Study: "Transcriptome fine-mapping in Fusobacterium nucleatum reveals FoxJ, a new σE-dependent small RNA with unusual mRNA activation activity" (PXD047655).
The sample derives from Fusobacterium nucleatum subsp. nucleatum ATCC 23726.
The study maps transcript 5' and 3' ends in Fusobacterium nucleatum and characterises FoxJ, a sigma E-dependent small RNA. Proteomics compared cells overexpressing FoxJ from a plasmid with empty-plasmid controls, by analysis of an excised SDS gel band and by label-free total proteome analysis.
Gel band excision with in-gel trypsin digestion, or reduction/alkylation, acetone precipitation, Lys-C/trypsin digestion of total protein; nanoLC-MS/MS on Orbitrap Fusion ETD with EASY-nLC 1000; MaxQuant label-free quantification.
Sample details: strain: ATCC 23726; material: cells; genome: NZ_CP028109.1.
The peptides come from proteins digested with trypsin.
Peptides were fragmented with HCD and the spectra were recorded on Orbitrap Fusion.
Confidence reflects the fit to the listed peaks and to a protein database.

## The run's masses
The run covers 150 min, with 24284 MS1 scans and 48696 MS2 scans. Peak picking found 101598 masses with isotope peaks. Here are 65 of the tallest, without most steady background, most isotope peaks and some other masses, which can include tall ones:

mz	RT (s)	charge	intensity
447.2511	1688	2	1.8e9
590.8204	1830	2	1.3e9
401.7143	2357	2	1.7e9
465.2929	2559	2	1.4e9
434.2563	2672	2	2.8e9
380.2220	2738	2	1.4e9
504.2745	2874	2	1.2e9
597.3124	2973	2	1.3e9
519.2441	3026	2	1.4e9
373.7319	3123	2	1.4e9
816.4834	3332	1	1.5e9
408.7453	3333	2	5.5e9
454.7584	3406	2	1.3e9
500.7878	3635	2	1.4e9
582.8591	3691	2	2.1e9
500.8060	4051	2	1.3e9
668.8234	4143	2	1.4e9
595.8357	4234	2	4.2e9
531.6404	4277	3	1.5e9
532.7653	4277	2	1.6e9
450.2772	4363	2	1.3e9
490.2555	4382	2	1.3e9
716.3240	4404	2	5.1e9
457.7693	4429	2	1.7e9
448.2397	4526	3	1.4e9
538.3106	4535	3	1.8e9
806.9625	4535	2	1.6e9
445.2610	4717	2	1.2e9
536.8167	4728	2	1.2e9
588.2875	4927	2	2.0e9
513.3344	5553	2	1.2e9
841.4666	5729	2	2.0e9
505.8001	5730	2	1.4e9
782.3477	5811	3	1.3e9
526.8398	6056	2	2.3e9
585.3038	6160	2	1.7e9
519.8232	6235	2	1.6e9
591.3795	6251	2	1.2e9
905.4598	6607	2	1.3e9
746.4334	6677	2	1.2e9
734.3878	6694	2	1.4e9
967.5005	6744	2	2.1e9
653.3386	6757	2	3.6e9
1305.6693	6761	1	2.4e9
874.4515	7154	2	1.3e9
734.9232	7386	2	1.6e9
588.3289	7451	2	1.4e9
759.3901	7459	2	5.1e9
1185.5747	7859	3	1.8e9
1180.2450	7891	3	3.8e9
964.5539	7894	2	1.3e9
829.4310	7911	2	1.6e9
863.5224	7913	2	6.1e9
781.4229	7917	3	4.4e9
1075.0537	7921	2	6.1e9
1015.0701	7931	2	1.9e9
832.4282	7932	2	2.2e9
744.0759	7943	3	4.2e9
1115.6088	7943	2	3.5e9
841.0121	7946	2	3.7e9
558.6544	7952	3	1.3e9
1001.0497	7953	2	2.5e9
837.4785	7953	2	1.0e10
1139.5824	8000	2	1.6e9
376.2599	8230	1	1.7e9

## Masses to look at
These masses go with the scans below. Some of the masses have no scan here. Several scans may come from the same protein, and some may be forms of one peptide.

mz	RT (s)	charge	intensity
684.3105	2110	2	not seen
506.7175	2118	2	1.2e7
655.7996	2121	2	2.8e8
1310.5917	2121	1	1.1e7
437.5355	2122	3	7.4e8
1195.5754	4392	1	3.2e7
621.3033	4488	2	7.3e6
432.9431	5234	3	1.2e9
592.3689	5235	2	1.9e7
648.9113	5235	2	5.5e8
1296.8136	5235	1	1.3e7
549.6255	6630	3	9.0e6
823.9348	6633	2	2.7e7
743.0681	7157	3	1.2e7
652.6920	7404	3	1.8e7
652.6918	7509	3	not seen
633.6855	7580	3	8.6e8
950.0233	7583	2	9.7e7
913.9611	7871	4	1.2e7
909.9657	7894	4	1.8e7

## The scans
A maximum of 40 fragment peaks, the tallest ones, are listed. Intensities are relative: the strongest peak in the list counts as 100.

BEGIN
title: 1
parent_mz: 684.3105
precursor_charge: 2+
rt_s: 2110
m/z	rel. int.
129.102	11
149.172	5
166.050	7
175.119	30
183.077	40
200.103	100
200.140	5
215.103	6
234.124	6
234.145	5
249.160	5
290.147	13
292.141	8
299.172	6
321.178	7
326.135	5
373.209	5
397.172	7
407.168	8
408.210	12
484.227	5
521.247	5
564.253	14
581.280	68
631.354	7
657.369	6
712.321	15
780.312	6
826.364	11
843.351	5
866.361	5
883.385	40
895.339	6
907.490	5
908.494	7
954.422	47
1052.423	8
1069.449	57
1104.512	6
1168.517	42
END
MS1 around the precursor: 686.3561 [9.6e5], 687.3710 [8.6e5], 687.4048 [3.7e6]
Top hit: AQVDAGNMPH(+57.02)DR (75%)
Peak identities: 200.103 -> b2 | 581.280 -> y4 | 1069.449 -> y9 | 954.422 -> y8 | 1168.517 -> y10 | 183.077 -> b2-NH3 | 883.385 -> y7 | 175.119 -> y1 | 712.321 -> y5 | 564.253 -> y4-NH3 | 290.147 -> y2 | 826.364 -> y6 | 407.168 -> internal PH(+57.02)D | 292.141 -> internal PH(+57.02) | 1052.423 -> y9-NH3 | 397.172 -> b4-NH3 | 299.172 -> b3 | 215.103 -> internal VD | 866.361 -> y7-NH3 | 484.227 -> y3

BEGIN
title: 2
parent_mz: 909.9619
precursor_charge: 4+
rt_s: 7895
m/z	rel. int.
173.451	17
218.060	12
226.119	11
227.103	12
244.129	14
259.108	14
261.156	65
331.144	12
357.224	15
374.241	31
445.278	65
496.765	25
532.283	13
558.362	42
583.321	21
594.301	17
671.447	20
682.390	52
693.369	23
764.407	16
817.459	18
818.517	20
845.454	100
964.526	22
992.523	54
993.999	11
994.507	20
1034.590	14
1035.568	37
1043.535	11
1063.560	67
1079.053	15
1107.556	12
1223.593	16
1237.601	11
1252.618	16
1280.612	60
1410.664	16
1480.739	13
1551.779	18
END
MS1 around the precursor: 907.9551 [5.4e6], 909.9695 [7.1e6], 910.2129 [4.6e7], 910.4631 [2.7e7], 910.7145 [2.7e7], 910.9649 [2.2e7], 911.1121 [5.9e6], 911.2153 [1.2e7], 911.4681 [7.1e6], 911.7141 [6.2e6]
Top hit: TVRPEVYFAC(+57.02)GISGAIQHVAGMEESEFIIAINK (99%)
Peak identities: 845.454 -> b7 | 1063.560 -> b9 | 261.156 -> y2 | 445.278 -> y4 | 1280.612 -> b11 | 992.523 -> b8 | 682.390 -> b6 | 558.362 -> y5 | 1035.568 -> a9 | 374.241 -> y3 | 496.765 -> b8^2 | 964.526 -> a8 | 583.321 -> b5 | 818.517 -> y7 | 994.507 -> b18^2 isotope | 671.447 -> y6 | 1551.779 -> y14 | 817.459 -> a7 | 1252.618 -> a11 | 1223.593 -> b10 | 1079.053 -> b20^2 | 357.224 -> b3 | 1034.590 -> y9 | 244.129 -> y2-NH3 | 532.283 -> b9^2 | 1480.739 -> b13 | 227.103 -> internal PE | 331.144 -> internal C(+57.02)GI | 218.060 -> internal C(+57.02)G | 1107.556 -> b21^2 | 993.999 -> b18^2 | 1237.601 -> b23^2 | 1043.535 -> b19^2

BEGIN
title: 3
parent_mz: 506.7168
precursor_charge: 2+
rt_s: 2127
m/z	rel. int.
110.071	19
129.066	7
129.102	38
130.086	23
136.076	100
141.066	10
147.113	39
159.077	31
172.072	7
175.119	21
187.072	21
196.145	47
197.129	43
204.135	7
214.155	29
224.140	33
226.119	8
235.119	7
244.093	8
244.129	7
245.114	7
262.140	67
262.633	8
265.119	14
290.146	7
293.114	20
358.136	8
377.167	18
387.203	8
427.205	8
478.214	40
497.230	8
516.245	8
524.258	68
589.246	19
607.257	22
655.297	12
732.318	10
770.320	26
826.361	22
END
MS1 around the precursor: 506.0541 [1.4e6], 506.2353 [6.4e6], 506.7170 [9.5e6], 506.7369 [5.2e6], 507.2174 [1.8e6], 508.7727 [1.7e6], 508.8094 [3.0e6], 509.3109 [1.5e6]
Top hit: DAGNMPHDR (99%)
Peak identities: 524.258 -> y4 | 159.077 -> a2 | 826.361 -> y7 | 175.119 -> y1 | 187.072 -> b2 | 110.071 -> H immonium | 655.297 -> y5 | 358.136 -> b4 | 244.093 -> b3 | 262.633 -> y4^2 | 427.205 -> y3 | 290.146 -> y2

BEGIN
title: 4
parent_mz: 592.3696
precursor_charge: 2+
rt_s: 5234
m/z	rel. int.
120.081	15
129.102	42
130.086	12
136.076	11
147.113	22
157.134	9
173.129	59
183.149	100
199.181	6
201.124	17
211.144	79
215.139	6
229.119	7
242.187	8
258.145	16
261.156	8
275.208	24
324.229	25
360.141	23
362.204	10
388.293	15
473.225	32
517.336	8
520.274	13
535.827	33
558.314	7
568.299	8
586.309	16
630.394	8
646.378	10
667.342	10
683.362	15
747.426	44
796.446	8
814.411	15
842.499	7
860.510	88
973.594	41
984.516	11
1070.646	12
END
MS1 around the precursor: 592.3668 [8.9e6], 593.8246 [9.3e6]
Top hit: LPILTEEIKK (99%)
Peak identities: 183.149 -> a2 | 860.510 -> y7 | 211.144 -> b2 | 747.426 -> y6 | 129.102 -> y1-H2O | 973.594 -> y8 | 535.827 -> y9^2 | 473.225 -> internal LTEE | 324.229 -> b3 | 275.208 -> y2 | 360.141 -> internal TEE | 147.113 -> y1 | 683.362 -> internal PILTEE | 388.293 -> y3 | 130.086 -> y1-NH3 | 1070.646 -> y9 | 646.378 -> y5 | 242.187 -> internal IK | 796.446 -> b7 | 517.336 -> y4 | 842.499 -> y7-H2O | 215.139 -> internal LT

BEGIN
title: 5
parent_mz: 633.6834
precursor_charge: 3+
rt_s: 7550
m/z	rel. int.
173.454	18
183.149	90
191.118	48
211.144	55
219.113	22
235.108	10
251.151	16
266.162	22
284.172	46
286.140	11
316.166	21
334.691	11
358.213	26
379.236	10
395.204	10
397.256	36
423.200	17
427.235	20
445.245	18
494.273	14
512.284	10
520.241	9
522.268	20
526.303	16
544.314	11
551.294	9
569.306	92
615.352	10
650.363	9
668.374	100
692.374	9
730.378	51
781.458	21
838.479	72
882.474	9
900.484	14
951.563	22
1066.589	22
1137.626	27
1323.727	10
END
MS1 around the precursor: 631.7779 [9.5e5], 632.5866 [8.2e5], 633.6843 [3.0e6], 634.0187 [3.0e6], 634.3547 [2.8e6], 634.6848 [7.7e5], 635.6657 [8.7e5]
Top hit: FAPIFSVADLGIVGDLHK (99%)
Peak identities: 668.374 -> y6 | 569.306 -> y5 | 183.149 -> internal PI-CO | 838.479 -> y8 | 211.144 -> internal PI | 191.118 -> a2 | 284.172 -> y2 | 397.256 -> y3 | 1137.626 -> y11 | 358.213 -> internal PIF | 1066.589 -> y10 | 266.162 -> y2-H2O | 951.563 -> y9 | 219.113 -> b2 | 316.166 -> b3 | 781.458 -> y7 | 445.245 -> internal PIFS | 423.200 -> internal GDLH | 251.151 -> internal LH | 494.273 -> y4-H2O | 286.140 -> internal VAD | 334.691 -> y6^2 | 544.314 -> internal PIFSV | 512.284 -> y4 | 1323.727 -> y13 | 235.108 -> internal FS | 615.352 -> internal PIFSVA | 551.294 -> y5-H2O | 650.363 -> y6-H2O

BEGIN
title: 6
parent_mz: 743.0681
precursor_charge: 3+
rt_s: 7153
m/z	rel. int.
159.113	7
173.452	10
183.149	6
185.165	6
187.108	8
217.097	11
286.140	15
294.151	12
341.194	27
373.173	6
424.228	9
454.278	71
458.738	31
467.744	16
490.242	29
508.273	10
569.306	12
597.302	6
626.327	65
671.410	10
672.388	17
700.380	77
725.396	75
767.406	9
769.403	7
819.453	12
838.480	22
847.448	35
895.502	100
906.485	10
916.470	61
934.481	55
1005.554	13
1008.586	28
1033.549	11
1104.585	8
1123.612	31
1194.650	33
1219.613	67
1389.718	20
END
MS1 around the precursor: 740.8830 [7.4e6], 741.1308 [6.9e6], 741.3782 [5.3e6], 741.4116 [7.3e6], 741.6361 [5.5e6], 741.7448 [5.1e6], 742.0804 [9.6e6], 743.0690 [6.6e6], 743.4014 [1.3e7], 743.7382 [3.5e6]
Top hit: DRFAPIFSVADLGIVGDLH(+57.02)K (70%)
Peak identities: 895.502 -> y8 | 700.380 -> b6 | 725.396 -> y6 | 454.278 -> y3 | 1219.613 -> b11 | 626.327 -> y5 | 916.470 -> b8-H2O | 934.481 -> b8 | 847.448 -> b7 | 1194.650 -> y11 | 458.738 -> b8-H2O^2 | 1123.612 -> y10 | 490.242 -> b4 | 1008.586 -> y9 | 341.194 -> y2 | 838.480 -> y7 | 1389.718 -> b13 | 672.388 -> a6 | 467.744 -> b8^2 | 286.140 -> internal VAD | 1005.554 -> a9 | 294.151 -> b5^2 | 819.453 -> a7 | 569.306 -> y4 | 1033.549 -> b9 | 906.485 -> a8 | 508.273 -> b9-H2O^2 | 424.228 -> b7^2 | 1104.585 -> b10 | 187.108 -> internal SV | 159.113 -> internal SV-CO | 373.173 -> internal SVAD

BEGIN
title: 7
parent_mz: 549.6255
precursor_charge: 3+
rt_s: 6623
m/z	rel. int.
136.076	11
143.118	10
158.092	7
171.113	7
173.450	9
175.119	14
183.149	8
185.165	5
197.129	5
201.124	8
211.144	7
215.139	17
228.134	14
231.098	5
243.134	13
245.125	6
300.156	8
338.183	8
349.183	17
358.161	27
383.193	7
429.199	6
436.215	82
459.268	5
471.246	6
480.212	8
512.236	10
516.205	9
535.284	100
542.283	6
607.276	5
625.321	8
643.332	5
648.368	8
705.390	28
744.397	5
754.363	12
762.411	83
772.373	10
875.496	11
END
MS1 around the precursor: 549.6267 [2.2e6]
Top hit: LEDLATEIGGIVSSSR (99%)
Peak identities: 535.284 -> y5 | 762.411 -> y8 | 436.215 -> y4 | 705.390 -> y7 | 358.161 -> b3 | 349.183 -> y3 | 215.139 -> a2 | 175.119 -> y1 | 228.134 -> internal IGG | 243.134 -> b2 | 754.363 -> b7-H2O | 875.496 -> y9 | 772.373 -> b7 | 143.118 -> internal IG-CO | 648.368 -> y6 | 625.321 -> b6-H2O | 300.156 -> internal DLA | 158.092 -> y1-NH3 | 171.113 -> internal IG | 471.246 -> b4 | 245.125 -> y2-NH3 | 429.199 -> internal EDLA | 542.283 -> b5 | 643.332 -> b6 | 744.397 -> y8-H2O | 231.098 -> internal TE

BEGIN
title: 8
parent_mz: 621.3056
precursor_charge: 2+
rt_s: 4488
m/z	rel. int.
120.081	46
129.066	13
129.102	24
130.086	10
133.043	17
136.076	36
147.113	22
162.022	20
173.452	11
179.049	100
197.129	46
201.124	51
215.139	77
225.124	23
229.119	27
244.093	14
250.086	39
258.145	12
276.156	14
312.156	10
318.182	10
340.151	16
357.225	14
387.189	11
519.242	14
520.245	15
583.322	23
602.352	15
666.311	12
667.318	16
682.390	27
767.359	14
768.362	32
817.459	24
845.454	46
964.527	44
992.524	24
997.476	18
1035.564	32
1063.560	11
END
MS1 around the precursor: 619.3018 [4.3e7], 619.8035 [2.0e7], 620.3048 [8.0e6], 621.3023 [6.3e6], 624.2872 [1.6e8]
Compared with scan 2, the neutral mass is about 2395.22 Da lighter. Recurring here: that scan's b3, b5, b6, b7, b8 and b9.
Top hit: TVRPEVYFAC(+57.02) (99%)
Peak identities: 179.049 -> y1 | 201.124 -> b2 | 120.081 -> F immonium | 845.454 -> b7 | 964.527 -> a8 | 250.086 -> y2 | 136.076 -> Y immonium | 1035.564 -> a9 | 229.119 -> internal EV | 682.390 -> b6 | 817.459 -> a7 | 992.524 -> b8 | 583.322 -> b5 | 133.043 -> C(cam) immonium | 357.225 -> b3 | 1063.560 -> b9

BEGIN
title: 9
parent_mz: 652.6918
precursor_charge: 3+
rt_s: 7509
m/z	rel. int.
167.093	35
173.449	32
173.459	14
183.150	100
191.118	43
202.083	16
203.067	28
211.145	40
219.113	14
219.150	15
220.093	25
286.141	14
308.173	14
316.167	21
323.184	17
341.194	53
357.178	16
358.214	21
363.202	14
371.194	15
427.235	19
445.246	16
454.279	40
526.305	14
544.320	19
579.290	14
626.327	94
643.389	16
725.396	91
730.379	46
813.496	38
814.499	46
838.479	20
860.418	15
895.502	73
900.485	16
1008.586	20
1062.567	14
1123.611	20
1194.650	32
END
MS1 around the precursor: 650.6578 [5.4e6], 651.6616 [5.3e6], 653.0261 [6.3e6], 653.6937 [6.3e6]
Compared with scan 5, the neutral mass is about 57.03 Da heavier. The peaks in common include scan 5's b2 and b3. Shifted by that mass, divided by the ion's charge: scan 5's y2 to 341.194, y3 to 454.279, y5 to 626.327, y6 to 725.396, y6^2 to 363.202.
Top hit: FAPIFSVADLGIVGDLH(+57.02)K (75%)
Peak identities: 183.150 -> internal PI-CO | 626.327 -> y5 | 725.396 -> y6 | 895.502 -> y8 | 341.194 -> y2 | 191.118 -> a2 | 211.145 -> internal PI | 454.279 -> y3 | 1194.650 -> y11 | 316.167 -> b3 | 358.214 -> internal PIF | 838.479 -> y7 | 1123.611 -> y10 | 1008.586 -> y9 | 323.184 -> y2-H2O | 445.246 -> internal PIFS | 357.178 -> internal ADLG | 363.202 -> y6^2 | 308.173 -> internal LH(+57.02) | 286.141 -> internal VAD | 219.113 -> b2

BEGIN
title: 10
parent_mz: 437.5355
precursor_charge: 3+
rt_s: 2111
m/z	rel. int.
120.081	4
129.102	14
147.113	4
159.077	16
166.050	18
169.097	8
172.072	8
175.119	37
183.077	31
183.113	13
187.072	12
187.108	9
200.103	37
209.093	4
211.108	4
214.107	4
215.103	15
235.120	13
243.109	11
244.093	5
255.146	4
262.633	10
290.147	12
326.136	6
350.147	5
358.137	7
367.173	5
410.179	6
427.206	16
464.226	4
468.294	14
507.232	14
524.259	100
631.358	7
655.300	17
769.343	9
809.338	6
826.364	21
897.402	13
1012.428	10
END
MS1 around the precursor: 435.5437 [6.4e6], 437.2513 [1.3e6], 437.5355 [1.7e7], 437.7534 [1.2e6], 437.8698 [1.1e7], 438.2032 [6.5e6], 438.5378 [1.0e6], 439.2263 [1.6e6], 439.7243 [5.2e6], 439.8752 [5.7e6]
Compared with scan 3, the neutral mass is about 298.17 Da heavier. The peaks in common include scan 3's y1, y2, y3, y4, y4^2, y5 and y7.
Top hit: AQVDAGNMPHDR (99%)
Peak identities: 524.259 -> y4 | 200.103 -> b2 | 175.119 -> y1 | 183.077 -> b2-NH3 | 826.364 -> y7 | 655.300 -> y5 | 159.077 -> internal DA-CO | 427.206 -> y3 | 215.103 -> internal VD | 507.232 -> y4-NH3 | 235.120 -> internal PH | 897.402 -> y8 | 187.072 -> internal DA | 290.147 -> y2 | 243.109 -> internal AGN | 262.633 -> y4^2 | 1012.428 -> y9 | 769.343 -> y6 | 187.108 -> internal VD-CO | 172.072 -> internal GN | 358.137 -> internal DAGN | 410.179 -> y3-NH3 | 809.338 -> y7-NH3 | 350.147 -> internal PHD | 244.093 -> internal DAG | 214.107 -> y3^2

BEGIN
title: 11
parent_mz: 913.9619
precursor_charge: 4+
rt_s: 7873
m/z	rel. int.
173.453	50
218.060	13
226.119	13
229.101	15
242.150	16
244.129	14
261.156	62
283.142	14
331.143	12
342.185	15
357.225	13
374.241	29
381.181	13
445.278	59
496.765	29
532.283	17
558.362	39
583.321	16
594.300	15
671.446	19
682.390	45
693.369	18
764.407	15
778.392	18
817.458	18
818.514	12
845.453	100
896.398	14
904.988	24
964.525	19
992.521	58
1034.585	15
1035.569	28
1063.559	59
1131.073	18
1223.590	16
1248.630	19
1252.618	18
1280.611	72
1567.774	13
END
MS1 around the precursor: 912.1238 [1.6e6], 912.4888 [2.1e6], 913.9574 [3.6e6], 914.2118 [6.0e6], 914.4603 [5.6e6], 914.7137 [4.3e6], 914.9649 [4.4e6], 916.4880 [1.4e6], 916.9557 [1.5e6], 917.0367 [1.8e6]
Against scan 2, the neutral mass is about 16.00 Da heavier. Recurring here: that scan's b11, y2, y3, y4, y5, y6, y7 and y9. Shifted by that mass: scan 2's y14 to 1567.774.
Top hit: TVRPEVYFAC(+57.02)GISGAIQHVAGM(+15.99)EESEFIIAINK (99%)
Peak identities: 845.453 -> b7 | 1280.611 -> b11 | 261.156 -> y2 | 1063.559 -> b9 | 445.278 -> y4 | 992.521 -> b8 | 682.390 -> b6 | 558.362 -> y5 | 496.765 -> b8^2 | 374.241 -> y3 | 1035.569 -> a9 | 671.446 -> y6 | 964.525 -> a8 | 817.458 -> a7 | 1252.618 -> a11 | 532.283 -> b9^2 | 1223.590 -> b10 | 583.321 -> b5 | 242.150 -> internal IQ | 1034.585 -> y9 | 244.129 -> y2-NH3 | 1567.774 -> y14 | 218.060 -> internal C(+57.02)G | 357.225 -> b3 | 818.514 -> y7 | 331.143 -> internal C(+57.02)GI

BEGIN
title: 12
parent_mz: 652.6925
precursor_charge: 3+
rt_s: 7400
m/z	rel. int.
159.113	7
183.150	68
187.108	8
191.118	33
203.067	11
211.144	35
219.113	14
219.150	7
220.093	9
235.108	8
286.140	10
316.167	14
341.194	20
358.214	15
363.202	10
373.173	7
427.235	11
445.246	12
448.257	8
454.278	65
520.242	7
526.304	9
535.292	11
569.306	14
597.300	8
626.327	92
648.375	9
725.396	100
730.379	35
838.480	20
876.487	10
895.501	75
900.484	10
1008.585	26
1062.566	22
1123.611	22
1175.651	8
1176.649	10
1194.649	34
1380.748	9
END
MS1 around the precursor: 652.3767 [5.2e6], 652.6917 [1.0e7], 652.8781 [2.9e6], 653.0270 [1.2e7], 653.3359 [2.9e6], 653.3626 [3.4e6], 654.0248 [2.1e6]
Against scan 5, the neutral mass is about 57.03 Da heavier. Shared peaks include scan 5's b2 and b3. Moved by the same mass: that scan's y2 to 341.194, y3 to 454.278, y4 to 569.306, y5 to 626.327, y6 to 725.396.
Top hit: FAPIFSVADLGIVGDLH(+57.02)K (70%)
Peak identities: 725.396 -> y6 | 626.327 -> y5 | 895.501 -> y8 | 183.150 -> internal PI-CO | 454.278 -> y3 | 211.144 -> internal PI | 1194.649 -> y11 | 191.118 -> a2 | 1008.585 -> y9 | 1123.611 -> y10 | 341.194 -> y2 | 838.480 -> y7 | 358.214 -> internal PIF | 316.167 -> b3 | 569.306 -> y4 | 219.113 -> b2 | 445.246 -> internal PIFS | 286.140 -> internal VAD | 363.202 -> y6^2 | 1176.649 -> y11-H2O | 1380.748 -> y13 | 235.108 -> internal FS | 187.108 -> internal SV | 448.257 -> y8^2 | 159.113 -> internal SV-CO | 373.173 -> internal SVAD

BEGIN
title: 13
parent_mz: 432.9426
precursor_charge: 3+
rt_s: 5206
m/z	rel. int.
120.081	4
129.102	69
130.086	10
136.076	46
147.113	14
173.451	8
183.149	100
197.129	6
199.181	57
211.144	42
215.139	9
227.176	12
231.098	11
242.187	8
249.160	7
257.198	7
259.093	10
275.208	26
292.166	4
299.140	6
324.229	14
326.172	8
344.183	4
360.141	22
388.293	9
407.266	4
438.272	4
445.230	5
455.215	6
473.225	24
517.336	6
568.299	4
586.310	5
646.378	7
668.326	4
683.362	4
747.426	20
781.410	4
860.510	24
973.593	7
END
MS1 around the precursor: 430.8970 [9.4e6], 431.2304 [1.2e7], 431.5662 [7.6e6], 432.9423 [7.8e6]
Compared with scan 4, the neutral mass is about 113.08 Da heavier. The two peak together, so the shorter may have broken off the longer in the ion source. Shared peaks include scan 4's y1, y2, y3, y4, y5, y6, y7 and y8. Moved by the same mass: that scan's b2 to 324.229 (b3 here).
Top hit: ILPILTEEIKK (99%)
Peak identities: 129.102 -> y1-H2O | 199.181 -> a2 | 275.208 -> y2 | 860.510 -> y7 | 473.225 -> internal LTEE | 360.141 -> internal TEE | 747.426 -> y6 | 147.113 -> y1 | 324.229 -> b3 | 227.176 -> b2 | 130.086 -> y1-NH3 | 388.293 -> y3 | 326.172 -> internal LTE-H2O | 646.378 -> y5 | 973.593 -> y8 | 257.198 -> y2-H2O | 517.336 -> y4 | 344.183 -> internal LTE | 683.362 -> internal PILTEE

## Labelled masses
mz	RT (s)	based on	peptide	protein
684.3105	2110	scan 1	AQVDAGNMPH(+57.02)DR (uncertain)	etfA, if the peptide is right
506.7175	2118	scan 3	DAGNMPHDR	etfA
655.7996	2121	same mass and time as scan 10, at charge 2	AQVDAGNMPHDR	etfA
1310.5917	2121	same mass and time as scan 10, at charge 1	AQVDAGNMPHDR	etfA
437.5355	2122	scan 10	AQVDAGNMPHDR	etfA
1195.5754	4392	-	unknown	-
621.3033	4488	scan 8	TVRPEVYFAC(+57.02)	etfA
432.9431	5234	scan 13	ILPILTEEIKK	etfA
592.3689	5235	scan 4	LPILTEEIKK	etfA
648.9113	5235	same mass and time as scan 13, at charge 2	ILPILTEEIKK	etfA
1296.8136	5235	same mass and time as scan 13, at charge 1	ILPILTEEIKK	etfA
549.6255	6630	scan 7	LEDLATEIGGIVSSSR	etfA
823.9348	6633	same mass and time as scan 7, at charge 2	LEDLATEIGGIVSSSR	etfA
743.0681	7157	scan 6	DRFAPIFSVADLGIVGDLH(+57.02)K (uncertain)	etfA, if the peptide is right
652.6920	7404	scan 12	FAPIFSVADLGIVGDLH(+57.02)K (uncertain)	etfA, if the peptide is right
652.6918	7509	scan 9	FAPIFSVADLGIVGDLH(+57.02)K (uncertain)	etfA, if the peptide is right
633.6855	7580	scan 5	FAPIFSVADLGIVGDLHK	etfA
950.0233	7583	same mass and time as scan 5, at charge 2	FAPIFSVADLGIVGDLHK	etfA
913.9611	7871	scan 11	TVRPEVYFAC(+57.02)GISGAIQHVAGM(+15.99)EESEFIIAINK	etfA
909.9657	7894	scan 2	TVRPEVYFAC(+57.02)GISGAIQHVAGMEESEFIIAINK	etfA

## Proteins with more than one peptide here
- Scans 2, 3, 4, 5, 7, 8, 10, 11 and 13: 8 peptides of Electron transfer flavoprotein FAD-binding domain protein (etfA, D5RDU7). These scans cover residues 288-315, 323-355 and 358-386 of its 391 residues. Scans 1, 6, 9 and 12 may belong here too.